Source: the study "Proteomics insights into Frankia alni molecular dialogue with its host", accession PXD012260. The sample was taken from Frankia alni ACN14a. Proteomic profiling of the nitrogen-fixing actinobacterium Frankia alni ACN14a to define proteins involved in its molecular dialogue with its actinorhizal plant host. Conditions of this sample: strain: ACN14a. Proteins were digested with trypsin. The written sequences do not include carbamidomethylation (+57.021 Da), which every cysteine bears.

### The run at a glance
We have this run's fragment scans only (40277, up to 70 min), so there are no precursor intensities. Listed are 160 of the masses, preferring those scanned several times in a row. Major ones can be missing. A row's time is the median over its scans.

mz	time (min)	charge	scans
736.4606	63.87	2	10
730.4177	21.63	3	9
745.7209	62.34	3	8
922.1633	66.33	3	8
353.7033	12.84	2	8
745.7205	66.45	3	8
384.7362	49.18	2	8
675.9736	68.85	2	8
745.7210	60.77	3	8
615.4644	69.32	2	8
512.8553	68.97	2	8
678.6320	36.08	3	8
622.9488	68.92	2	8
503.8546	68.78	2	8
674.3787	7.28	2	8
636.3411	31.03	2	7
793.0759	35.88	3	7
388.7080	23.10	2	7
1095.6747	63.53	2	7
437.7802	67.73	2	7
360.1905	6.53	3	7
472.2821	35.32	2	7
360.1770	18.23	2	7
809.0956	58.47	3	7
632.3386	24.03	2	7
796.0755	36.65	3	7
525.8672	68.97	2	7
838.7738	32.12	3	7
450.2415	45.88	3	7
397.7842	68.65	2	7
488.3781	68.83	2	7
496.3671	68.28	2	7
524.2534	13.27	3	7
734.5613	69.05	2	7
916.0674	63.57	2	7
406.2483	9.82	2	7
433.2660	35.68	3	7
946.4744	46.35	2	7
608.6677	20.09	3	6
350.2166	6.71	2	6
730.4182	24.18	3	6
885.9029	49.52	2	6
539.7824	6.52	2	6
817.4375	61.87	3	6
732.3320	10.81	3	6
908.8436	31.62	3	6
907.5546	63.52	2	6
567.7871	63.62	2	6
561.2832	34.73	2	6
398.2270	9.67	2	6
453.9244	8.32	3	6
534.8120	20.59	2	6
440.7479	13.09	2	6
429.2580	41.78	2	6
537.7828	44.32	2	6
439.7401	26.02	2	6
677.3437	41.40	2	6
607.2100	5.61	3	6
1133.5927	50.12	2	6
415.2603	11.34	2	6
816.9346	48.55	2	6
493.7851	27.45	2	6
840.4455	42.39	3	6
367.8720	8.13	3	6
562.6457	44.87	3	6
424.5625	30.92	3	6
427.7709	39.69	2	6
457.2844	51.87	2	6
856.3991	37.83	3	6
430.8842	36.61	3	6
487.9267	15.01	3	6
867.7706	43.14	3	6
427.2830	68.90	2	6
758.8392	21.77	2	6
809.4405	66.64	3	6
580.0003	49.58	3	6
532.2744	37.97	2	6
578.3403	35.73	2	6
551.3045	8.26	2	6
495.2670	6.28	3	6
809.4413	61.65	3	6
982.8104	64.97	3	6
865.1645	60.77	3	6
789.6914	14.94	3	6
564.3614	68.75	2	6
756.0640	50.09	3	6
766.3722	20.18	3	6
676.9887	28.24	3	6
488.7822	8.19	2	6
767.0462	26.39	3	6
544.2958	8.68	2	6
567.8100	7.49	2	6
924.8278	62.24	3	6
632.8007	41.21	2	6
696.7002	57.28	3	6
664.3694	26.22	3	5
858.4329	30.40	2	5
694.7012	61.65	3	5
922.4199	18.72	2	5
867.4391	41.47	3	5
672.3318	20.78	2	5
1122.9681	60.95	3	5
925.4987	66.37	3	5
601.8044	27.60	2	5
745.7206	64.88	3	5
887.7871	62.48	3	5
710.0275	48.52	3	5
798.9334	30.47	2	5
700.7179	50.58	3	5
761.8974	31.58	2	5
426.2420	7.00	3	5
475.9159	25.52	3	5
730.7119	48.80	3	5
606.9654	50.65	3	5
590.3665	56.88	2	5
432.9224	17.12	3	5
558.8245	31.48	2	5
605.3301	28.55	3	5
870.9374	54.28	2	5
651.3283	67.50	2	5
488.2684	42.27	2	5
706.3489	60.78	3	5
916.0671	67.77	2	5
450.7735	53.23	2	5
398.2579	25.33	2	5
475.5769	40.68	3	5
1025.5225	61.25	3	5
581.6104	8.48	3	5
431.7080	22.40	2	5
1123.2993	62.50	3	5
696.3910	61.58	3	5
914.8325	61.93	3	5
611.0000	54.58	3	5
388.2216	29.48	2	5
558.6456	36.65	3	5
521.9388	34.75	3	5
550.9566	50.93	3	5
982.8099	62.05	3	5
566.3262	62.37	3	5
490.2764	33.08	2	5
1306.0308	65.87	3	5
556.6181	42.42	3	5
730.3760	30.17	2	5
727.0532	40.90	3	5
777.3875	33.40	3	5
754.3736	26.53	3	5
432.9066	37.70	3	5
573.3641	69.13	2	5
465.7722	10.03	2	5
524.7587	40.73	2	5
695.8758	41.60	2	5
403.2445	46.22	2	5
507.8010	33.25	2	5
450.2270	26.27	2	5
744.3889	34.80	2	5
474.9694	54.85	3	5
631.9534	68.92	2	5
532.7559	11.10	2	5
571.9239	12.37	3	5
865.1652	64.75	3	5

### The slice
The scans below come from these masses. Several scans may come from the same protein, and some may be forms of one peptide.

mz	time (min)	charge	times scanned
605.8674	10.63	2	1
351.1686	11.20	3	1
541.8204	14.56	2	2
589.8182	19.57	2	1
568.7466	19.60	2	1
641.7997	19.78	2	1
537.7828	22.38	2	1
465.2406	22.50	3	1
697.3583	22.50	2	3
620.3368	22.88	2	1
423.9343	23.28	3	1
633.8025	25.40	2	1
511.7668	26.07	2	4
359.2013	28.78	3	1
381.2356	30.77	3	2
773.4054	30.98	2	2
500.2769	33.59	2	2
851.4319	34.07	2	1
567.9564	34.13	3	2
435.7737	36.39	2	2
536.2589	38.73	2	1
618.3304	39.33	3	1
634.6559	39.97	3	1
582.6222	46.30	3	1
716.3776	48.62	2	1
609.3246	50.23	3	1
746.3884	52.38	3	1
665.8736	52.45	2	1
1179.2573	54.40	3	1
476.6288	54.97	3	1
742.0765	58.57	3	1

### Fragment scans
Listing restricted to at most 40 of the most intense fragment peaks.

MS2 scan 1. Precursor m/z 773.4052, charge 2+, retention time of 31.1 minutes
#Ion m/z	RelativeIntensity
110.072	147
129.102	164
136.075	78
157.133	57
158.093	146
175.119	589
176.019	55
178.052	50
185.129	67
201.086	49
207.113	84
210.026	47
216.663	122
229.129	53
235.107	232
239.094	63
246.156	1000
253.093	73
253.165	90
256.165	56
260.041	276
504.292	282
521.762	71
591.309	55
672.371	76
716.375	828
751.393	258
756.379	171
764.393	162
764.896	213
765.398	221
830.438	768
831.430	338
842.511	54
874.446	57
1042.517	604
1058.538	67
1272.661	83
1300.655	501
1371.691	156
Putative peptide: AYIRPDGTPSLEAR
Assignment confidence: 99%
Protein: Maltooligosyl trehalose synthase ((1, 4)-alpha-D-glucan 1-alpha-D-glucosylmutase) (treY, Q0RNX0)
Peak identities:
136.075 → imm(Y)
158.093 → y1-NH3+
175.119 → y1+
201.086 → int(EA)
207.113 → a2+
229.129 → y2-NH3+
235.107 → b2+
246.156 → y2+
504.292 → b4+
521.762 → y10++
672.371 → y6+
716.375 → b6+
764.393 → precursor-H2O++
764.896 → precursor-NH3++
765.398 → precursor-NH3++ isotope
830.438 → y8+
874.446 → b8+
1042.517 → y10+
1058.538 → b10+
1272.661 → a12+
1300.655 → b12+
1371.691 → b13+

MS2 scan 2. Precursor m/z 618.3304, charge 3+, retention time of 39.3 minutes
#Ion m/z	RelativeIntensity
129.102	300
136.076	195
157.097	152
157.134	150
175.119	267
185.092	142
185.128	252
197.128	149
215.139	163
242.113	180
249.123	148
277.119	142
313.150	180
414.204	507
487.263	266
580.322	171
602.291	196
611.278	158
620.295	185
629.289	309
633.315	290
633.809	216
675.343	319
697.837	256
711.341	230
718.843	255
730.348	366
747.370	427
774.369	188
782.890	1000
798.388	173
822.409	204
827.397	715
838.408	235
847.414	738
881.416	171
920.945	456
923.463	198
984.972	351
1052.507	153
Putative peptide: TKLLAELGAEPGADTGGPR
Assignment confidence: 90%
Protein: Maltooligosyl trehalose synthase ((1, 4)-alpha-D-glucan 1-alpha-D-glucosylmutase) (treY, Q0RNX0)
Peak identities:
175.119 → y1+
313.150 → int(TGGP)
414.204 → y9++
487.263 → y5+
602.291 → y6+
730.348 → y8+
747.370 → y16-NH3++
782.890 → b17-NH3++
827.397 → y9+
Likely interfering peptide: IAETFGISDAGR, 2+, precursor 618.81. Ions: b2+ 185.128, y7+ 675.343, y8+ 822.409, y9+ 923.463, y10+ 1052.507

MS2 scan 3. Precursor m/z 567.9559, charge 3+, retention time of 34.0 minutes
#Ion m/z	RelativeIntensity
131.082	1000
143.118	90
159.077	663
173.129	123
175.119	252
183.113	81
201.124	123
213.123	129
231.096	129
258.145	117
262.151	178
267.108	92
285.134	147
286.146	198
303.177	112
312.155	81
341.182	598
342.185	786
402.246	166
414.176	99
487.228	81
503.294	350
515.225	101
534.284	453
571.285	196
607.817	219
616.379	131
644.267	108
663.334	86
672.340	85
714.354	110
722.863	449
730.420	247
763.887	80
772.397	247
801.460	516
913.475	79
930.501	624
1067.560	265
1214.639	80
Putative peptide: SAVTEFHEANLTVQR
Assignment confidence: 99%
Protein: Maltooligosyl trehalose synthase ((1, 4)-alpha-D-glucan 1-alpha-D-glucosylmutase) (treY, Q0RNX0)
Peak identities:
131.082 → a2+
159.077 → b2+
173.129 → int(VT-CO)
175.119 → y1+
183.113 → int(VT-H2O)
201.124 → int(VT)
231.096 → int(TE)
258.145 → b3+
267.108 → int(HE)
285.134 → int(FH)
303.177 → y2+
341.182 → b4-H2O+
402.246 → y3+
414.176 → int(EFH)
503.294 → y4+
515.225 → int(TEFH)
534.284 → y9++
607.817 → y10++
616.379 → y5+
663.334 → y11-H2O++
672.340 → y11++
714.354 → y12-NH3++
722.863 → y12++
730.420 → y6+
763.887 → y13-NH3++
772.397 → y13++
801.460 → y7+
913.475 → y8-NH3+
930.501 → y8+
1067.560 → y9+
1214.639 → y10+

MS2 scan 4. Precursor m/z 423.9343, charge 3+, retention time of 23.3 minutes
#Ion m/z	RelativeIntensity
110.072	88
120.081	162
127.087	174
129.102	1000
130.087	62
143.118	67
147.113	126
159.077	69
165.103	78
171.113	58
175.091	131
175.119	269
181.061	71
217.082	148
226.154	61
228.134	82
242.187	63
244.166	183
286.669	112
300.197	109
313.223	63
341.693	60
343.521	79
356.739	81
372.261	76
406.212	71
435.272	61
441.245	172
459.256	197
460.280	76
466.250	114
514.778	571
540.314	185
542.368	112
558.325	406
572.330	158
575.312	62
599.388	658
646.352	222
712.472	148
Putative peptide: KSAATVLGGLKPK
Assignment confidence: 99%
Protein: Alpha/beta hydrolase domain-containing protein (FRAAL0319, Q0RTV3)
Peak identities:
129.102 → y1-H2O+
130.087 → y1-NH3+
147.113 → y1+
226.154 → y2-H2O+
228.134 → int(LGG)
244.166 → y2+
300.197 → y6++
356.739 → y7++
372.261 → y3+
441.245 → b5-H2O+
459.256 → b5+
540.314 → b6-H2O+
542.368 → y5+
558.325 → b6+
599.388 → y6+
712.472 → y7+

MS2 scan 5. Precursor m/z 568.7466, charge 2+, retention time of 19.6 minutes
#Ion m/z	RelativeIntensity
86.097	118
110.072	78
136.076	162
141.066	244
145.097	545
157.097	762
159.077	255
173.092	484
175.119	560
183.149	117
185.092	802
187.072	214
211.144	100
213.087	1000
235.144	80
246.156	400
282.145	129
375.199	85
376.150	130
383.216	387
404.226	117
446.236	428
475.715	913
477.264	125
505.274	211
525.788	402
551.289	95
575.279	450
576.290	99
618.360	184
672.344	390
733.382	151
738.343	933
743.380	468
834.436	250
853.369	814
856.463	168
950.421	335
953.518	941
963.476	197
Putative peptide: ADPDYEAEAR
Assignment confidence: 99%
Protein: Maltooligosyl trehalose synthase ((1, 4)-alpha-D-glucan 1-alpha-D-glucosylmutase) (treY, Q0RNX0)
Peak identities:
136.076 → imm(Y)
159.077 → a2+
175.119 → y1+
187.072 → b2+
246.156 → y2+
375.199 → y3+
376.150 → int(PDY)
446.236 → y4+
475.715 → y8++
575.279 → y5+
738.343 → y6+
853.369 → y7+
950.421 → y8+
Likely interfering peptide: SPPLAGSPQGAR, 2+, precursor 569.30. Ions: b2+ 185.092, b3+ 282.145, y7+ 672.344, y8+ 743.380, y9+ 856.463, y10+ 953.518

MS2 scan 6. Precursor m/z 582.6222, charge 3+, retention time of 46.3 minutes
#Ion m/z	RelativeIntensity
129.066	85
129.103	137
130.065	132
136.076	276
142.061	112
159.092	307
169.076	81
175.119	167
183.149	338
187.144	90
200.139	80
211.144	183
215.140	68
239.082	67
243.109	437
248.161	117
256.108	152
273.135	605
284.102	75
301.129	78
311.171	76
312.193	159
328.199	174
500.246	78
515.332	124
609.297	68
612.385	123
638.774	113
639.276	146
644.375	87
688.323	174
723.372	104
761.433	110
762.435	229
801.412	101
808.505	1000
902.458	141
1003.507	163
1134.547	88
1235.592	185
Putative peptide: NWPLTMTTLSTHDTK
Assignment confidence: 99%
Protein: Maltooligosyl trehalose synthase ((1, 4)-alpha-D-glucan 1-alpha-D-glucosylmutase) (treY, Q0RNX0)
Peak identities:
129.103 → y1-H2O+
159.092 → imm(W)
248.161 → y2+
273.135 → a2+
284.102 → b2-NH3+
301.129 → b2+
312.193 → int(PLT)
500.246 → y4+
609.297 → y11-H2O++
688.323 → y6+
723.372 → y13++
801.412 → y7+
902.458 → y8+
1003.507 → y9+
1134.547 → y10+
1235.592 → y11+

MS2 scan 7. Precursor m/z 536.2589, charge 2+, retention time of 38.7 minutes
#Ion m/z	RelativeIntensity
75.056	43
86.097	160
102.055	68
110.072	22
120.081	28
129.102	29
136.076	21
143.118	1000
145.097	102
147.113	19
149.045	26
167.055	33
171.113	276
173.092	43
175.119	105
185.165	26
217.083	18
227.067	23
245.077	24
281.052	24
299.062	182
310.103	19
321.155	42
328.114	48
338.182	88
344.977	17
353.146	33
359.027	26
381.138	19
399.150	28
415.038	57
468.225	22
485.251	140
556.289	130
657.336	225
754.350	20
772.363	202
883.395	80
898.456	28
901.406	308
Putative peptide: GIEDTAFYR
Assignment confidence: 99%
Protein: Maltooligosyl trehalose synthase ((1, 4)-alpha-D-glucan 1-alpha-D-glucosylmutase) (treY, Q0RNX0)
Peak identities:
86.097 → imm(L/I)
102.055 → imm(E)
120.081 → imm(F)
136.076 → imm(Y)
143.118 → a2+
145.097 → int(TA-CO)
171.113 → b2+
173.092 → int(TA)
175.119 → y1+
217.083 → int(DT)
227.067 → int(ED-H2O)
245.077 → int(ED)
321.155 → y2-NH3+
338.182 → y2+
468.225 → y3-NH3+
485.251 → y3+
556.289 → y4+
657.336 → y5+
754.350 → y6-H2O+
772.363 → y6+
883.395 → y7-H2O+
901.406 → y7+

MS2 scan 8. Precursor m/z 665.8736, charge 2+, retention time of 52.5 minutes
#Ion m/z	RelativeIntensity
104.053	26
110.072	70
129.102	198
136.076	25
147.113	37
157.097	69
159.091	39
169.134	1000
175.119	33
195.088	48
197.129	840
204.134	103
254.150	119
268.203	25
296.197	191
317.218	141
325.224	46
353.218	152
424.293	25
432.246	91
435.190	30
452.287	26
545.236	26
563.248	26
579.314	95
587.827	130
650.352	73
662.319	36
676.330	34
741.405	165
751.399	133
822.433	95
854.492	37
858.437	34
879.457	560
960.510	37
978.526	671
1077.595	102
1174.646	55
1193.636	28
Putative peptide: GVPVVGATAFDLGK
Assignment confidence: 99%
Protein: Alpha/beta hydrolase domain-containing protein (FRAAL0319, Q0RTV3)
Peak identities:
129.102 → a2+
147.113 → y1+
157.097 → b2+
169.134 → int(VP-CO)
197.129 → int(VP)
204.134 → y2+
254.150 → b3+
296.197 → int(VPV)
317.218 → y3+
325.224 → a4+
353.218 → b4+
424.293 → a5+
432.246 → y4+
435.190 → int(TAFD)
452.287 → b5+
579.314 → y5+
587.827 → y12++
650.352 → y6+
751.399 → y7+
822.433 → y8+
879.457 → y9+
960.510 → y10-H2O+
978.526 → y10+
1077.595 → y11+
1174.646 → y12+

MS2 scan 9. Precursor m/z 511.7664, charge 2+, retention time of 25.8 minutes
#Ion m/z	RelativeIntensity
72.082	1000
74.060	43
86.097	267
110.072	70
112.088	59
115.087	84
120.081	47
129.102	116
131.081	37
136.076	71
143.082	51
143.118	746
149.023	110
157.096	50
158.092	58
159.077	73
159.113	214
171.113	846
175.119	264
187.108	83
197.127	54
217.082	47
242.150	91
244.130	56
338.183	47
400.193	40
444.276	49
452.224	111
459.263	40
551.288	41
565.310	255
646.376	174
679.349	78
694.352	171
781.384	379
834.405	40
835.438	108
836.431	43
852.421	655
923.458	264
Putative peptide: VAASELNYR
Assignment confidence: 99%
Protein: Maltooligosyl trehalose synthase ((1, 4)-alpha-D-glucan 1-alpha-D-glucosylmutase) (treY, Q0RNX0)
Peak identities:
72.082 → imm(V)
86.097 → imm(L/I)
112.088 → imm(R-NH3)
115.087 → int(AA-CO)
131.081 → int(AS-CO)
136.076 → imm(Y)
143.082 → int(AA)
143.118 → a2+
158.092 → y1-NH3+
159.077 → int(AS)
171.113 → b2+
175.119 → y1+
217.082 → int(SE)
242.150 → b3+
338.183 → y2+
452.224 → y3+
565.310 → y4+
694.352 → y5+
781.384 → y6+
834.405 → y7-H2O+
852.421 → y7+
923.458 → y8+

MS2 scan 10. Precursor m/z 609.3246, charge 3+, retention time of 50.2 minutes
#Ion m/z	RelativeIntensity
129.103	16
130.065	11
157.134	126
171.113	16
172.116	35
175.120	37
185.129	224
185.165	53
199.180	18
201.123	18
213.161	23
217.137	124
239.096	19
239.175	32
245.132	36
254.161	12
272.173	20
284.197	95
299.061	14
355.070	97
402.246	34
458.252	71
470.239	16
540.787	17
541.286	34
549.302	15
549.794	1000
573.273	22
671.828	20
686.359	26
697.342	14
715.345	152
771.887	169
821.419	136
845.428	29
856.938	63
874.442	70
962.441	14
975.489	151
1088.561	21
Putative peptide: LAVLSEDPRGWAEVAGR
Assignment confidence: 99%
Protein: Maltooligosyl trehalose synthase ((1, 4)-alpha-D-glucan 1-alpha-D-glucosylmutase) (treY, Q0RNX0)
Peak identities:
157.134 → a2+
171.113 → int(AV)
175.120 → y1+
185.129 → b2+
185.165 → int(VL-CO)
201.123 → int(LS)
213.161 → int(VL)
254.161 → int(PR)
284.197 → b3+
402.246 → y4+
540.787 → y10-H2O++
541.286 → y10-NH3++
549.794 → y10++
671.828 → y12++
697.342 → int(PRGWAE)
715.345 → y13++
771.887 → y14++
821.419 → y15++
845.428 → y8+
856.938 → y16++

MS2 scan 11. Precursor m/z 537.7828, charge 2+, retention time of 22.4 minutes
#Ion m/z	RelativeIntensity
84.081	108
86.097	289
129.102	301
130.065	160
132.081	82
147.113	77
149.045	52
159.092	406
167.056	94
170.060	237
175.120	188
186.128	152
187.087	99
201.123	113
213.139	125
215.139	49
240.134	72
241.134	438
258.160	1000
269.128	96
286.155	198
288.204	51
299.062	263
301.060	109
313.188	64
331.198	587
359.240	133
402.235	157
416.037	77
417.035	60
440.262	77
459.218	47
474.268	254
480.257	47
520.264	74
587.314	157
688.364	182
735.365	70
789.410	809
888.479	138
Putative peptide: WVTTGQAPSK
Assignment confidence: 99%
Protein: Alpha/beta hydrolase domain-containing protein (FRAAL0319, Q0RTV3)
Peak identities:
84.081 → imm(K-NH3)
129.102 → y1-H2O+
147.113 → y1+
159.092 → imm(W)
201.123 → int(VT)
258.160 → a2+
286.155 → b2+
313.188 → y3-H2O+
331.198 → y3+
402.235 → y4+
587.314 → y6+
688.364 → y7+
789.410 → y8+
888.479 → y9+

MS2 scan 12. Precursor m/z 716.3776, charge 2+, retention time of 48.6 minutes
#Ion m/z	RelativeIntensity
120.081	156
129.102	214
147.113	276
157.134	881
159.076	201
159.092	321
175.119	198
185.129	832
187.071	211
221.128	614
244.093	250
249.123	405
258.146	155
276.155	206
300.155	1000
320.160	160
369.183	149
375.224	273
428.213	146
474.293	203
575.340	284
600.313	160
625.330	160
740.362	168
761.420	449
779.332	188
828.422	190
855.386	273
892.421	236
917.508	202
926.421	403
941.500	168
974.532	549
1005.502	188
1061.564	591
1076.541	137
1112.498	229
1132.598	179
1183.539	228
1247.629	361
Putative peptide: LADASGGVWTVVEK
Assignment confidence: 99%
Protein: Maltooligosyl trehalose synthase ((1, 4)-alpha-D-glucan 1-alpha-D-glucosylmutase) (treY, Q0RNX0)
Peak identities:
129.102 → y1-H2O+
147.113 → y1+
157.134 → a2+
159.076 → int(AS)
159.092 → imm(W)
185.129 → b2+
187.071 → int(AD)
258.146 → y2-H2O+
276.155 → y2+
300.155 → b3+
375.224 → y3+
474.293 → y4+
575.340 → y5+
761.420 → y6+
917.508 → y8+
974.532 → y9+
1061.564 → y10+
1132.598 → y11+
1247.629 → y12+
Likely interfering peptide: TFAWADDSTYVR, 2+, precursor 716.33. Ions: y1+ 175.119, b2+ 249.123, b3+ 320.160, y5+ 625.330, y6+ 740.362, y7+ 855.386, y8+ 926.421, y9+ 1112.498, y10+ 1183.539

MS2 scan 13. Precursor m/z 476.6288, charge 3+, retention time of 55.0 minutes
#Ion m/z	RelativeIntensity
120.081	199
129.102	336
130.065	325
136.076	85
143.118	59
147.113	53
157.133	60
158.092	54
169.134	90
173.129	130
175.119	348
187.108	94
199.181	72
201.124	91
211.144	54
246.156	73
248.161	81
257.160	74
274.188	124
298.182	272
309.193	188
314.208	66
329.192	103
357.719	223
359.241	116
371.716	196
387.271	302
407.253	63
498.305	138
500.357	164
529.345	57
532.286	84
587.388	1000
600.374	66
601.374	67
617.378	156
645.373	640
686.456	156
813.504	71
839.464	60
Putative peptide: LLRDFPVSLLVR
Assignment confidence: 99%
Protein: Maltooligosyl trehalose synthase ((1, 4)-alpha-D-glucan 1-alpha-D-glucosylmutase) (treY, Q0RNX0)
Peak identities:
120.081 → imm(F)
158.092 → y1-NH3+
173.129 → int(SL-CO)
175.119 → y1+
187.108 → int(VS)
199.181 → a2+
201.124 → int(SL)
257.160 → y2-NH3+
274.188 → y2+
314.208 → int(SLL)
371.716 → b6++
387.271 → y3+
498.305 → b4+
500.357 → y4+
532.286 → int(LRDF)
587.388 → y5+
617.378 → a5+
645.373 → b5+
686.456 → y6+

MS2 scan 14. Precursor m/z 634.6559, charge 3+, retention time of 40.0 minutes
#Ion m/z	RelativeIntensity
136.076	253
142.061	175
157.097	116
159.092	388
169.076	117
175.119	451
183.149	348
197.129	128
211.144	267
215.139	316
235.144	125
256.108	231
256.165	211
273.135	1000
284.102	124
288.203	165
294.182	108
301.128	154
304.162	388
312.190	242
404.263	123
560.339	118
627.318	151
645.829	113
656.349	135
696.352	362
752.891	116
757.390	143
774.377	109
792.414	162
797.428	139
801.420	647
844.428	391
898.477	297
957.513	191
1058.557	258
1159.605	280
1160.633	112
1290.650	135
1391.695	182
Relative to scan 6, the neutral mass is about 156.10 Da heavier. Shared peaks include that scan's b2+. Moved by the same mass: that scan's y2+ to 404.263 (y3+ here), y4+ to 656.349 (y5+ here), y6+ to 844.428 (y7+ here), y7+ to 957.513 (y8+ here), y8+ to 1058.557 (y9+ here).
Putative peptide: NWPLTMTTLSTHDTKR
Assignment confidence: 99%
Protein: Maltooligosyl trehalose synthase ((1, 4)-alpha-D-glucan 1-alpha-D-glucosylmutase) (treY, Q0RNX0)
Peak identities:
159.092 → imm(W)
175.119 → y1+
183.149 → int(PL-CO)
197.129 → int(LT-H2O)
211.144 → int(PL)
215.139 → int(LT)
273.135 → a2+
284.102 → b2-NH3+
294.182 → int(PLT-H2O)
301.128 → b2+
312.190 → int(PLT)
404.263 → y3+
645.829 → y11++
656.349 → y5+
696.352 → y12++
752.891 → y13++
757.390 → y6+
792.414 → y14-H2O++
801.420 → y14++
844.428 → y7+
957.513 → y8+
1058.557 → y9+
1159.605 → y10+
1290.650 → y11+
1391.695 → y12+

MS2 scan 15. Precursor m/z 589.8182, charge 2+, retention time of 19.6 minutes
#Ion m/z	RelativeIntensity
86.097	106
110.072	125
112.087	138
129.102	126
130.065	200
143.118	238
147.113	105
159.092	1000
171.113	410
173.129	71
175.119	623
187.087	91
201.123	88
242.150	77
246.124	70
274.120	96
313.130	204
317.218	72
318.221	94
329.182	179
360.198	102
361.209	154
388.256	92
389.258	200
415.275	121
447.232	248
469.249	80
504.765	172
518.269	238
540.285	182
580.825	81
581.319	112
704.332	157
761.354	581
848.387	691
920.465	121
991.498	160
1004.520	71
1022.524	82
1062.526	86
Relative to scan 9, the neutral mass is about 156.10 Da heavier. The peaks in common include scan 9's b2+, b3+ and y1+.
Putative peptide: VAASELNYRR
Assignment confidence: 99%
Protein: Maltooligosyl trehalose synthase ((1, 4)-alpha-D-glucan 1-alpha-D-glucosylmutase) (treY, Q0RNX0)
Peak identities:
86.097 → imm(L/I)
112.087 → imm(R-NH3)
143.118 → a2+
171.113 → b2+
175.119 → y1+
242.150 → b3+
329.182 → b4+
361.209 → y5++
469.249 → y7++
504.765 → y8++
540.285 → y9++
920.465 → y7-NH3+
991.498 → y8-NH3+
1004.520 → b9+
1062.526 → y9-NH3+

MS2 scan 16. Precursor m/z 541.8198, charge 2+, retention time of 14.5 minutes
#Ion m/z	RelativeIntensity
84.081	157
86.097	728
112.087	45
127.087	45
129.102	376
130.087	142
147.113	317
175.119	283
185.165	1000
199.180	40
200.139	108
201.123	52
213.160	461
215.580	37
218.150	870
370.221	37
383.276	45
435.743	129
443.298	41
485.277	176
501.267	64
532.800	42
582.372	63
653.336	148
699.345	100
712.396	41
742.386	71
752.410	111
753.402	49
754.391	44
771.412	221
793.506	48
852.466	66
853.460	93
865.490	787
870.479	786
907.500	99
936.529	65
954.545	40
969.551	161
Putative peptide: IVVNRPADAK
Assignment confidence: 99%
Protein: Alpha/beta hydrolase domain-containing protein (FRAAL0319, Q0RTV3)
Peak identities:
84.081 → imm(K-NH3)
86.097 → imm(L/I)
112.087 → imm(R-NH3)
129.102 → y1-H2O+
130.087 → y1-NH3+
147.113 → y1+
185.165 → a2+
200.139 → y2-H2O+
201.123 → y2-NH3+
213.160 → b2+
218.150 → y2+
370.221 → int(VNR)
435.743 → y8++
485.277 → y9++
501.267 → y5+
582.372 → b5+
753.402 → y7-H2O+
754.391 → y7-NH3+
771.412 → y7+
852.466 → y8-H2O+
853.460 → y8-NH3+
865.490 → b8+
870.479 → y8+
936.529 → b9+
969.551 → y9+

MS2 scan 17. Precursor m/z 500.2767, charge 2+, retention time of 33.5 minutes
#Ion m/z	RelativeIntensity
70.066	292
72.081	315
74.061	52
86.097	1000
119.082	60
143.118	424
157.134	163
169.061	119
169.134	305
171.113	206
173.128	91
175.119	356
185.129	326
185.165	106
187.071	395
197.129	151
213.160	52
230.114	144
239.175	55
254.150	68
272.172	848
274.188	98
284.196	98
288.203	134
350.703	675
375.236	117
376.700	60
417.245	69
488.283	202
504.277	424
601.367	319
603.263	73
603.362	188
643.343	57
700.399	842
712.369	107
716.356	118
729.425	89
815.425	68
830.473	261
Putative peptide: EGLPVETVR
Assignment confidence: 90%
Next best: LAVLSEDPR (prob. 5%)
The fragments do not clearly separate these candidates.
Protein: Phosphomethylpyrimidine synthase (thiC, Q0RSJ3)
Peak identities under the best match:
70.066 → imm(P)
72.081 → imm(V)
74.061 → imm(T)
86.097 → imm(L/I)
169.061 → b2-H2O+
169.134 → int(PV-CO)
175.119 → y1+
187.071 → b2+
197.129 → int(PV)
274.188 → y2+
350.703 → y6++
375.236 → y3+
504.277 → y4+
700.399 → y6+
Likely interfering peptide: AVTQLALER, 2+, precursor 500.79. Ions: b2+ 171.113, y3+ 417.245, y4+ 488.283, y5+ 601.367, y6+ 729.425, y7+ 830.473

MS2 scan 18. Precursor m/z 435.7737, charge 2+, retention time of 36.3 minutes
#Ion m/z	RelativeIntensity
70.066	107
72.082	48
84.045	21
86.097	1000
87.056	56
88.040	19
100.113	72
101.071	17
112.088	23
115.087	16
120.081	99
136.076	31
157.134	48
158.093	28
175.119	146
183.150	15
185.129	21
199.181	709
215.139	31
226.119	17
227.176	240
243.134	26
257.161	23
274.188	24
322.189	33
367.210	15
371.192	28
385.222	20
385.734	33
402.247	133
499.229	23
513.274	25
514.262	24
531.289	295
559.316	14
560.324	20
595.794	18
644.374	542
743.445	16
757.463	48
Putative peptide: LLIEQVR
Assignment confidence: 99%
Protein: Maltooligosyl trehalose synthase ((1, 4)-alpha-D-glucan 1-alpha-D-glucosylmutase) (treY, Q0RNX0)
Peak identities:
72.082 → imm(V)
84.045 → imm(E-H2O)
86.097 → imm(L/I)
101.071 → imm(Q)
112.088 → imm(R-NH3)
158.093 → y1-NH3+
175.119 → y1+
199.181 → a2+
215.139 → int(IE-CO)
227.176 → b2+
243.134 → int(IE)
257.161 → y2-NH3+
274.188 → y2+
371.192 → int(IEQ)
385.222 → y3-NH3+
402.247 → y3+
513.274 → y4-H2O+
514.262 → y4-NH3+
531.289 → y4+
644.374 → y5+
757.463 → y6+

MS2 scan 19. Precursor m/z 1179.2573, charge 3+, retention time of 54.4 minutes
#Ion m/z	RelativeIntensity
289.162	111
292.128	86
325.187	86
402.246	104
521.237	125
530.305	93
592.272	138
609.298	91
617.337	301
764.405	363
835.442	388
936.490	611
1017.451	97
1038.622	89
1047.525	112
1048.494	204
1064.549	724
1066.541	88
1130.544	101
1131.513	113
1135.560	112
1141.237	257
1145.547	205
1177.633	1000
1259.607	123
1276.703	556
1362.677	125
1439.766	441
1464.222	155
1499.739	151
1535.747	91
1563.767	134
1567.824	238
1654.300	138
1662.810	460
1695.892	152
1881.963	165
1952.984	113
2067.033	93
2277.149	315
Putative peptide: NPPTGAAGFSCAKPINAGEQQYVLQTAFSQLNR
Assignment confidence: 90%
Protein: Alpha/beta hydrolase domain-containing protein (FRAAL0319, Q0RTV3)
Peak identities:
289.162 → y2+
292.128 → b3-NH3+
325.187 → int(PIN)
402.246 → y3+
521.237 → b6-NH3+
530.305 → y4+
592.272 → b7-NH3+
609.298 → b7+
617.337 → y5+
764.405 → y6+
835.442 → y7+
936.490 → y8+
1047.525 → y9-NH3+
1064.549 → y9+
1141.237 → y32+++
1177.633 → y10+
1276.703 → y11+
1439.766 → y12+
1464.222 → y26++
1499.739 → y27++
1563.767 → y29++
1567.824 → y13+
1654.300 → y31-NH3++
1695.892 → y14+
1881.963 → y16+
1952.984 → y17+
2067.033 → y18+
2277.149 → y20+

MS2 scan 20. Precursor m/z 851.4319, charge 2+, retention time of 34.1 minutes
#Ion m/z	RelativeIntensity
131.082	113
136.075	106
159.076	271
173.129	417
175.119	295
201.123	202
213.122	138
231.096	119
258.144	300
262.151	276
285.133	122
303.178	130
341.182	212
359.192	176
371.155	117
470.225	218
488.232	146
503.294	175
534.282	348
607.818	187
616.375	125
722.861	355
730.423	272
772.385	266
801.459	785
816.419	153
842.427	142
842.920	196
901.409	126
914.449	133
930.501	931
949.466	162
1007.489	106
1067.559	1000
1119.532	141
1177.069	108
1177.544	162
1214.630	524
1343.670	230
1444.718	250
The same neutral mass as scan 3, at another charge and at about the same time. Shared peaks include that scan's y6+, y7+, y8+, y9+, y9++, y10+, y10++ and y12++.
Putative peptide: SAVTEFHEANLTVQR
Assignment confidence: 99%
Protein: Maltooligosyl trehalose synthase ((1, 4)-alpha-D-glucan 1-alpha-D-glucosylmutase) (treY, Q0RNX0)
Peak identities:
131.082 → a2+
159.076 → b2+
173.129 → int(VT-CO)
175.119 → y1+
201.123 → int(VT)
231.096 → int(TE)
258.144 → b3+
285.133 → int(FH)
303.178 → y2+
341.182 → b4-H2O+
359.192 → b4+
470.225 → b5-H2O+
488.232 → b5+
503.294 → y4+
534.282 → y9++
607.818 → y10++
616.375 → y5+
722.861 → y12++
730.423 → y6+
801.459 → y7+
842.427 → precursor-H2O++
842.920 → precursor-NH3++
901.409 → b8+
930.501 → y8+
1067.559 → y9+
1214.630 → y10+
1343.670 → y11+
1444.718 → y12+

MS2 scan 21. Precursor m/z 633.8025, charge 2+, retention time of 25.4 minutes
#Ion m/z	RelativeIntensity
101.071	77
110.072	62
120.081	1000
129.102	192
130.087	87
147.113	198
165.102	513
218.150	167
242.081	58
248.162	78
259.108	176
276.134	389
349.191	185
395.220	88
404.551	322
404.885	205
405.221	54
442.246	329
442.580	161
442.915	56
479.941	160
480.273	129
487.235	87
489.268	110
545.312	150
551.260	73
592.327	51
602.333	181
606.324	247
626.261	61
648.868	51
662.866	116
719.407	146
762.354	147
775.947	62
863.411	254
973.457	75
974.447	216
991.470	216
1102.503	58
Putative peptide: FQQTCGPVMAK
Assignment confidence: 99%
Protein: Maltooligosyl trehalose synthase ((1, 4)-alpha-D-glucan 1-alpha-D-glucosylmutase) (treY, Q0RNX0)
Peak identities:
101.071 → imm(Q)
120.081 → imm(F)
129.102 → y1-H2O+
130.087 → y1-NH3+
147.113 → y1+
218.150 → y2+
259.108 → b2-NH3+
276.134 → b2+
349.191 → y3+
487.235 → b4-H2O+
545.312 → y5+
551.260 → y10-H2O++
602.333 → y6+
863.411 → y8+
973.457 → y9-H2O+
974.447 → y9-NH3+
991.470 → y9+
1102.503 → y10-NH3+

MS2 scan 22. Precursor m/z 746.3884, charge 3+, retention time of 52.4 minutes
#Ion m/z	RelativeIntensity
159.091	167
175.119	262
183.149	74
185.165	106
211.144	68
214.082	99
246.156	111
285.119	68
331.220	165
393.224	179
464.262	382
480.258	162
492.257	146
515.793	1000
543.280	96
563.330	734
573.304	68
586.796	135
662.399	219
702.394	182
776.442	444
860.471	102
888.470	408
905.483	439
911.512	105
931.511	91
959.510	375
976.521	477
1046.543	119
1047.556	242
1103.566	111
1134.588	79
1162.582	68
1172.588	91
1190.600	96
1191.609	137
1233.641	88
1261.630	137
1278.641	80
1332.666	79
Putative peptide: ATYRPLWASGSAAENVVAFAR
Assignment confidence: 99%
Protein: Maltooligosyl trehalose synthase ((1, 4)-alpha-D-glucan 1-alpha-D-glucosylmutase) (treY, Q0RNX0)
Peak identities:
159.091 → imm(W)
175.119 → y1+
183.149 → int(PL-CO)
211.144 → int(PL)
246.156 → y2+
393.224 → y3+
464.262 → y4+
480.258 → b8++
492.257 → b4+
543.280 → b10-H2O++
563.330 → y5+
586.796 → b11-H2O++
662.399 → y6+
702.394 → b6+
776.442 → y7+
888.470 → b7+
905.483 → y8+
931.511 → a8+
959.510 → b8+
976.521 → y9+
1046.543 → b9+
1047.556 → y10+
1103.566 → b10+
1134.588 → y11+
1172.588 → b11-H2O+
1190.600 → b11+
1191.609 → y12+
1233.641 → a12+
1261.630 → b12+
1278.641 → y13+
1332.666 → b13+

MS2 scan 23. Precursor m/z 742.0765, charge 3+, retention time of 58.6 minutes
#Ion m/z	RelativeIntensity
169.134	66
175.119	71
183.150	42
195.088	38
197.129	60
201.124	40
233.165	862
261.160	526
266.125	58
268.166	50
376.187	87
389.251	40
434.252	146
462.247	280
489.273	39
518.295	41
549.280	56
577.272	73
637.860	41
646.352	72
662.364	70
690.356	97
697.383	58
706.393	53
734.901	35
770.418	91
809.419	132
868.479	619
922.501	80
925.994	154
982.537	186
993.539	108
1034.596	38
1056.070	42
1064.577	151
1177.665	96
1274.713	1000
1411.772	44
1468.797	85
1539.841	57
Putative peptide: LFLDPVAGHPLAALYQEITR
Assignment confidence: 99%
Protein: Maltooligosyl trehalose synthase ((1, 4)-alpha-D-glucan 1-alpha-D-glucosylmutase) (treY, Q0RNX0)
Peak identities:
169.134 → int(PV-CO)
175.119 → y1+
195.088 → int(GH)
197.129 → int(PV)
233.165 → a2+
261.160 → b2+
266.125 → int(AGH)
268.166 → int(PVA)
376.187 → int(FLD)
389.251 → y3+
462.247 → int(PVAGH)
489.273 → b4+
518.295 → y4+
637.860 → y11++
646.352 → y5+
697.383 → y12-H2O++
706.393 → y12++
734.901 → y13++
770.418 → y14++
809.419 → y6+
868.479 → y16++
922.501 → y7+
925.994 → y17++
982.537 → y18++
993.539 → y8+
1056.070 → y19++
1064.577 → y9+
1177.665 → y10+
1274.713 → y11+
1411.772 → y12+
1468.797 → y13+
1539.841 → y14+

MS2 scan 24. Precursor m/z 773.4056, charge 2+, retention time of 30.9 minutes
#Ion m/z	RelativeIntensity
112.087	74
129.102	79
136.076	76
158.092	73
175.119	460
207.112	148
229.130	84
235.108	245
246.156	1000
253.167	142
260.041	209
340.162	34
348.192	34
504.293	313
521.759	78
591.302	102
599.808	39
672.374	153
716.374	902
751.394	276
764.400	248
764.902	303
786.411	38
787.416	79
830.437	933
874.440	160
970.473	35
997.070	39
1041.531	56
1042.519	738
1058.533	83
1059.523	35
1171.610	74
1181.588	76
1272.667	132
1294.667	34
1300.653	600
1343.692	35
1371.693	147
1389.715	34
The same precursor as scan 1 and at about the same time. Shared peaks include that scan's b12+, b13+, y1+, y2+, y6+, y8+, y10+ and y10++.
Putative peptide: AYIRPDGTPSLEAR
Assignment confidence: 99%
Protein: Maltooligosyl trehalose synthase ((1, 4)-alpha-D-glucan 1-alpha-D-glucosylmutase) (treY, Q0RNX0)
Peak identities:
112.087 → imm(R-NH3)
136.076 → imm(Y)
158.092 → y1-NH3+
175.119 → y1+
207.112 → a2+
229.130 → y2-NH3+
235.108 → b2+
246.156 → y2+
348.192 → b3+
504.293 → b4+
521.759 → y10++
591.302 → y11-NH3++
599.808 → y11++
672.374 → y6+
716.374 → b6+
764.400 → precursor-H2O++
764.902 → precursor-H2O++ isotope
830.437 → y8+
874.440 → b8+
1042.519 → y10+
1058.533 → b10+
1171.610 → b11+
1181.588 → y11-NH3+
1272.667 → a12+
1294.667 → y12-NH3+
1300.653 → b12+
1343.692 → a13+
1371.693 → b13+

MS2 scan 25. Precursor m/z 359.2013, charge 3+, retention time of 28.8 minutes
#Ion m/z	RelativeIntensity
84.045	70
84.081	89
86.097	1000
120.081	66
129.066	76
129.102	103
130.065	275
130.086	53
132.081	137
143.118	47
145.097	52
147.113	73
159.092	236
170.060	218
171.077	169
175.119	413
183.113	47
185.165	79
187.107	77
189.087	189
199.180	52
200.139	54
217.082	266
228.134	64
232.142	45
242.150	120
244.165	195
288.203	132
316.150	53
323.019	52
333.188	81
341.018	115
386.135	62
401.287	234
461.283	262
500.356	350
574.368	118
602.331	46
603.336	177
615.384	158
Putative peptide: WTDVLTGRK
Assignment confidence: 90%
Protein: Maltooligosyl trehalose synthase ((1, 4)-alpha-D-glucan 1-alpha-D-glucosylmutase) (treY, Q0RNX0)
Peak identities:
84.081 → imm(K-NH3)
86.097 → imm(L/I)
129.102 → y1-H2O+
130.086 → y1-NH3+
147.113 → y1+
159.092 → imm(W)
316.150 → int(TDV)
461.283 → y4+
574.368 → y5+

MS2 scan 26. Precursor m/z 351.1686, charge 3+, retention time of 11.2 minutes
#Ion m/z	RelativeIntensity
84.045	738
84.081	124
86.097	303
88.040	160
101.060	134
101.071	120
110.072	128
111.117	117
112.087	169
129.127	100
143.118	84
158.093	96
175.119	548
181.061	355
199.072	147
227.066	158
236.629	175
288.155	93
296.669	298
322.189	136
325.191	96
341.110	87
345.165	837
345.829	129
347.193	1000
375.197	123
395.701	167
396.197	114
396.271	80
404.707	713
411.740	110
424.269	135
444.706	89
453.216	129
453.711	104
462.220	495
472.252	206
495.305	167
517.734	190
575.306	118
Putative peptide: QDDTNRFR
Assignment confidence: 99%
Protein: Alpha/beta hydrolase domain-containing protein (FRAAL0319, Q0RTV3)
Peak identities:
84.045 → imm(Q-NH3)
88.040 → imm(D)
101.071 → a1+
112.087 → imm(R-NH3)
158.093 → y1-NH3+
175.119 → y1+
227.066 → b2-NH3+
288.155 → y4-NH3++
296.669 → y4++
322.189 → y2+
341.110 → b3-H2O+
345.165 → precursor-H2O+++
347.193 → y5++
395.701 → y6-H2O++
396.197 → y6-NH3++
404.707 → y6++
453.216 → y7-H2O++
453.711 → y7-NH3++
462.220 → y7++
575.306 → y4-NH3+

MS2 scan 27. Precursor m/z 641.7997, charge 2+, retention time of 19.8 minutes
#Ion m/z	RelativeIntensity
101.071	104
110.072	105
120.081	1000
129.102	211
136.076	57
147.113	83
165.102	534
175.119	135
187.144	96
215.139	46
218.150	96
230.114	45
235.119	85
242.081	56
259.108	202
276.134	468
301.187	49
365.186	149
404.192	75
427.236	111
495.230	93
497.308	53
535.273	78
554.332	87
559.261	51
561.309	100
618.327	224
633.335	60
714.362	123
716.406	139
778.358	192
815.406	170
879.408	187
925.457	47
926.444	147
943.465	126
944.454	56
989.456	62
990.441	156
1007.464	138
Against scan 21, the neutral mass is about 15.99 Da heavier. The peaks in common include scan 21's b2+, y1+ and y2+. Shifted by that mass: scan 21's y3+ to 365.186, y5+ to 561.309, y6+ to 618.327, y8+ to 879.408, y9+ to 1007.464.
Putative peptide: FQQTCGPVM[Oxidation]AK
Assignment confidence: 99%
Protein: Maltooligosyl trehalose synthase ((1, 4)-alpha-D-glucan 1-alpha-D-glucosylmutase) (treY, Q0RNX0)
Peak identities:
101.071 → imm(Q)
120.081 → imm(F)
129.102 → y1-H2O+
147.113 → y1+
218.150 → y2+
230.114 → int(QT)
259.108 → b2-NH3+
276.134 → b2+
301.187 → y3-CH4SO+
365.186 → y3+
404.192 → b3+
495.230 → y9-H2O++
497.308 → y5-CH4SO+
554.332 → y6-CH4SO+
559.261 → y10-H2O++
561.309 → y5+
618.327 → y6+
714.362 → y7-CH4SO+
778.358 → y7+
815.406 → y8-CH4SO+
879.408 → y8+
943.465 → y9-CH4SO+
989.456 → y9-H2O+
990.441 → y9-NH3+
1007.464 → y9+

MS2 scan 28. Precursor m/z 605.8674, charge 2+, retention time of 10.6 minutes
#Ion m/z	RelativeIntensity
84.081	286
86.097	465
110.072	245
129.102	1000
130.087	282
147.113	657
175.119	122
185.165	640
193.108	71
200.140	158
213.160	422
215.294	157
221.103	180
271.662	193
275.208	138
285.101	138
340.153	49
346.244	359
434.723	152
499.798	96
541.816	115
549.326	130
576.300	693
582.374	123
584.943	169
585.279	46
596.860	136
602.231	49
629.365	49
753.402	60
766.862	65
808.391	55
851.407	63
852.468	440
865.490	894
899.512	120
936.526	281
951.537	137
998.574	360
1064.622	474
Against scan 16, the neutral mass is about 128.10 Da heavier. Shared peaks include that scan's b2+, b5+, b8+, b9+ and y1+. Shifted by that mass, divided by the ion's charge: scan 16's y2+ to 346.244 (y3+ here), y5+ to 629.365 (y6+ here), y7+ to 899.512 (y8+ here), y8+ to 998.574 (y9+ here), y9++ to 549.326 (y10++ here).
Putative peptide: IVVNRPADAKK
Assignment confidence: 99%
Protein: Alpha/beta hydrolase domain-containing protein (FRAAL0319, Q0RTV3)
Peak identities:
84.081 → imm(K-NH3)
86.097 → imm(L/I)
129.102 → y1-H2O+
130.087 → y1-NH3+
147.113 → y1+
185.165 → a2+
200.140 → int(AK)
213.160 → b2+
275.208 → y2+
346.244 → y3+
549.326 → y10++
582.374 → b5+
596.860 → precursor-H2O++
629.365 → y6+
865.490 → b8+
899.512 → y8+
936.526 → b9+
998.574 → y9+
1064.622 → b10+

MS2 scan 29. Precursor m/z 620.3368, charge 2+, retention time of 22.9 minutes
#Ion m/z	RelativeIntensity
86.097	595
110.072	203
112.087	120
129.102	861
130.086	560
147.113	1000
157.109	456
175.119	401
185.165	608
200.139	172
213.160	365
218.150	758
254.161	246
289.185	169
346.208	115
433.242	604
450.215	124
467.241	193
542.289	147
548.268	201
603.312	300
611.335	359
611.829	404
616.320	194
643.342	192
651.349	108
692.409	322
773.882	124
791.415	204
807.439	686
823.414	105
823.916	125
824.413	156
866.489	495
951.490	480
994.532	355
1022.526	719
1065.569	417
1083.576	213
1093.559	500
Putative peptide: RPPLLDDSGAAK
Assignment confidence: 99%
Protein: Maltooligosyl trehalose synthase ((1, 4)-alpha-D-glucan 1-alpha-D-glucosylmutase) (treY, Q0RNX0)
Peak identities:
86.097 → imm(L/I)
112.087 → imm(R-NH3)
129.102 → y1-H2O+
130.086 → y1-NH3+
147.113 → y1+
200.139 → y2-H2O+
218.150 → y2+
254.161 → b2+
289.185 → y3+
346.208 → y4+
433.242 → y5+
467.241 → b9-H2O++
542.289 → y11++
548.268 → y6+
611.335 → precursor-H2O++
611.829 → precursor-NH3++
692.409 → b6+
807.439 → b7+
951.490 → b9+
994.532 → a10+
1022.526 → b10+
1065.569 → a11+
1083.576 → y11+
1093.559 → b11+

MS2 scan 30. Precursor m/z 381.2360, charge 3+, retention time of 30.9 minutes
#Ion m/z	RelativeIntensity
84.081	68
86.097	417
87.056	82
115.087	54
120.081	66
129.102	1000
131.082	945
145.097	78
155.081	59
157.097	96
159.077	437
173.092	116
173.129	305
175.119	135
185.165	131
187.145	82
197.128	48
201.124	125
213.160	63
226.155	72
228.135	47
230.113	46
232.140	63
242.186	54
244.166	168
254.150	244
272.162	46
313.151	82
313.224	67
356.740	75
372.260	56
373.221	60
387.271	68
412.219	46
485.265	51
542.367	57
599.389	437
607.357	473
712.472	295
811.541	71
Relative to scan 4, this peptide measures about 128.09 Da lighter. The peaks in common include scan 4's y2+, y3+, y5+, y6+, y7+ and y7++.
Putative peptide: SAATVLGGLKPK
Assignment confidence: 99%
Protein: Alpha/beta hydrolase domain-containing protein (FRAAL0319, Q0RTV3)
Peak identities:
84.081 → imm(K-NH3)
86.097 → imm(L/I)
129.102 → y1-H2O+
131.082 → a2+
145.097 → int(AT-CO)
155.081 → int(AT-H2O)
159.077 → b2+
173.092 → int(AT)
173.129 → int(TV-CO)
185.165 → int(VL-CO)
201.124 → int(TV)
213.160 → int(VL)
226.155 → y2-H2O+
228.135 → int(LGG)
230.113 → b3+
242.186 → int(LK)
244.166 → y2+
254.150 → int(ATV-H2O)
272.162 → int(ATV)
313.151 → b4-H2O+
356.740 → y7++
372.260 → y3+
412.219 → b5-H2O+
542.367 → y5+
599.389 → y6+
712.472 → y7+
811.541 → y8+

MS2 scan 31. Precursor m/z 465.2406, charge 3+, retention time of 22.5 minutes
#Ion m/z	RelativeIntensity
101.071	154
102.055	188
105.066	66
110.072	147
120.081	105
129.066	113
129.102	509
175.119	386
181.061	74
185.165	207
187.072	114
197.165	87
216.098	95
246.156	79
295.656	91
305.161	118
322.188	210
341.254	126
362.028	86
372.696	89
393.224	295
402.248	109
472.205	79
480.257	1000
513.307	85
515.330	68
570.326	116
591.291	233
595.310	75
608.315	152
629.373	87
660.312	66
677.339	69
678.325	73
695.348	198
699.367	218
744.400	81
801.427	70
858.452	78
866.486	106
Putative peptide: KVLGDGESQSAFR
Assignment confidence: 99%
Protein: Alpha/beta hydrolase domain-containing protein (FRAAL0319, Q0RTV3)
Peak identities:
101.071 → imm(Q)
102.055 → imm(E)
120.081 → imm(F)
175.119 → y1+
187.072 → int(GE)
216.098 → int(SQ)
295.656 → y5-H2O++
305.161 → y2-NH3+
322.188 → y2+
341.254 → b3+
393.224 → y3+
480.257 → y4+
513.307 → b5+
570.326 → b6+
591.291 → y5-NH3+
608.315 → y5+
677.339 → y6-H2O+
678.325 → y6-NH3+
695.348 → y6+
699.367 → b7+

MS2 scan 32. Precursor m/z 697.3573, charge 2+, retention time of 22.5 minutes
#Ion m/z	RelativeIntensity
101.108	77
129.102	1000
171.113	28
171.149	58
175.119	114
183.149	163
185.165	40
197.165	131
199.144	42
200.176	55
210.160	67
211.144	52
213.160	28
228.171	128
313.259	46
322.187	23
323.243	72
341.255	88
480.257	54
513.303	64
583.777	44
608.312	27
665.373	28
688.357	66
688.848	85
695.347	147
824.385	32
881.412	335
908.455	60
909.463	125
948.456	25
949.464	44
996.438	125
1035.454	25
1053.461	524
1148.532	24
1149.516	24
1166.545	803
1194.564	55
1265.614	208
Same neutral mass as scan 31, in a different charge state and at about the same time. The peaks in common include scan 31's b3+, b5+, y1+, y2+, y4+, y5+ and y6+.
Putative peptide: KVLGDGESQSAFR
Assignment confidence: 99%
Protein: Alpha/beta hydrolase domain-containing protein (FRAAL0319, Q0RTV3)
Peak identities:
101.108 → a1+
171.113 → int(LG)
175.119 → y1+
185.165 → int(VL-CO)
200.176 → a2+
210.160 → b2-H2O+
211.144 → b2-NH3+
213.160 → int(VL)
228.171 → b2+
313.259 → a3+
322.187 → y2+
323.243 → b3-H2O+
341.255 → b3+
480.257 → y4+
513.303 → b5+
583.777 → y11++
608.312 → y5+
688.357 → precursor-H2O++
688.848 → precursor-NH3++
695.347 → y6+
824.385 → y7+
881.412 → y8+
996.438 → y9+
1035.454 → y10-H2O+
1053.461 → y10+
1148.532 → y11-H2O+
1149.516 → y11-NH3+
1166.545 → y11+
1265.614 → y12+

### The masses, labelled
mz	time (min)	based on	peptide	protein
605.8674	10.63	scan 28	IVVNRPADAKK	Alpha/beta hydrolase domain-containing protein (Q0RTV3)
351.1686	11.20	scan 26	QDDTNRFR	Alpha/beta hydrolase domain-containing protein (Q0RTV3)
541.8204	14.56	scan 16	IVVNRPADAK	Alpha/beta hydrolase domain-containing protein (Q0RTV3)
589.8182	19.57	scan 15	VAASELNYRR	treY
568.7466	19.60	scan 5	ADPDYEAEAR	treY
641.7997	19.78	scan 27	FQQTCGPVM[Oxidation]AK	treY
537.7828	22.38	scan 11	WVTTGQAPSK	Alpha/beta hydrolase domain-containing protein (Q0RTV3)
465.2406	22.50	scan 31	KVLGDGESQSAFR	Alpha/beta hydrolase domain-containing protein (Q0RTV3)
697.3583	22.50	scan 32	KVLGDGESQSAFR	Alpha/beta hydrolase domain-containing protein (Q0RTV3)
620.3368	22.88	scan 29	RPPLLDDSGAAK	treY
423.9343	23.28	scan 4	KSAATVLGGLKPK	Alpha/beta hydrolase domain-containing protein (Q0RTV3)
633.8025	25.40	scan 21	FQQTCGPVMAK	treY
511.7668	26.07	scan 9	VAASELNYR	treY
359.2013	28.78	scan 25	WTDVLTGRK	treY
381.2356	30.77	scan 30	SAATVLGGLKPK	Alpha/beta hydrolase domain-containing protein (Q0RTV3)
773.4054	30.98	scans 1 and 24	AYIRPDGTPSLEAR	treY
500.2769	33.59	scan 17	EGLPVETVR	thiC
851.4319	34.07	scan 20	SAVTEFHEANLTVQR	treY
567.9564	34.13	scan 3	SAVTEFHEANLTVQR	treY
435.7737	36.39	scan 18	LLIEQVR	treY
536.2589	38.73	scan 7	GIEDTAFYR	treY
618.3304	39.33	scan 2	TKLLAELGAEPGADTGGPR	treY
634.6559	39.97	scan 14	NWPLTMTTLSTHDTKR	treY
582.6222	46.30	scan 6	NWPLTMTTLSTHDTK	treY
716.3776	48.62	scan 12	LADASGGVWTVVEK	treY
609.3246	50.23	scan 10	LAVLSEDPRGWAEVAGR	treY
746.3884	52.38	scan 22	ATYRPLWASGSAAENVVAFAR	treY
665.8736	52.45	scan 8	GVPVVGATAFDLGK	Alpha/beta hydrolase domain-containing protein (Q0RTV3)
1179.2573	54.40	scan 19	NPPTGAAGFSCAKPINAGEQQYVLQTAFSQLNR	Alpha/beta hydrolase domain-containing protein (Q0RTV3)
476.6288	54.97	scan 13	LLRDFPVSLLVR	treY
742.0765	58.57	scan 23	LFLDPVAGHPLAALYQEITR	treY

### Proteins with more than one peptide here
- Scans 1, 2, 3, 5, 6, 7, 9, 10, 12, 13, 14, 15, 18, 20, 21, 22, 23, 24, 25, 27 and 29: 18 peptides of Maltooligosyl trehalose synthase ((1, 4)-alpha-D-glucan 1-alpha-D-glucosylmutase) (treY, Q0RNX0). These scans cover residues 197-206, 230-236, 261-274, 303-332, 386-399, 438-457, 484-514, 522-538, 679-709, 731-751, 784-792 and 803-814 of its 815 residues.
- Scans 4, 8, 11, 16, 19, 26, 28, 30, 31 and 32: 9 peptides of Alpha/beta hydrolase domain-containing protein (FRAAL0319, Q0RTV3). These scans cover residues 62-75, 118-128, 209-234, 310-317 and 354-396 of its 504 residues.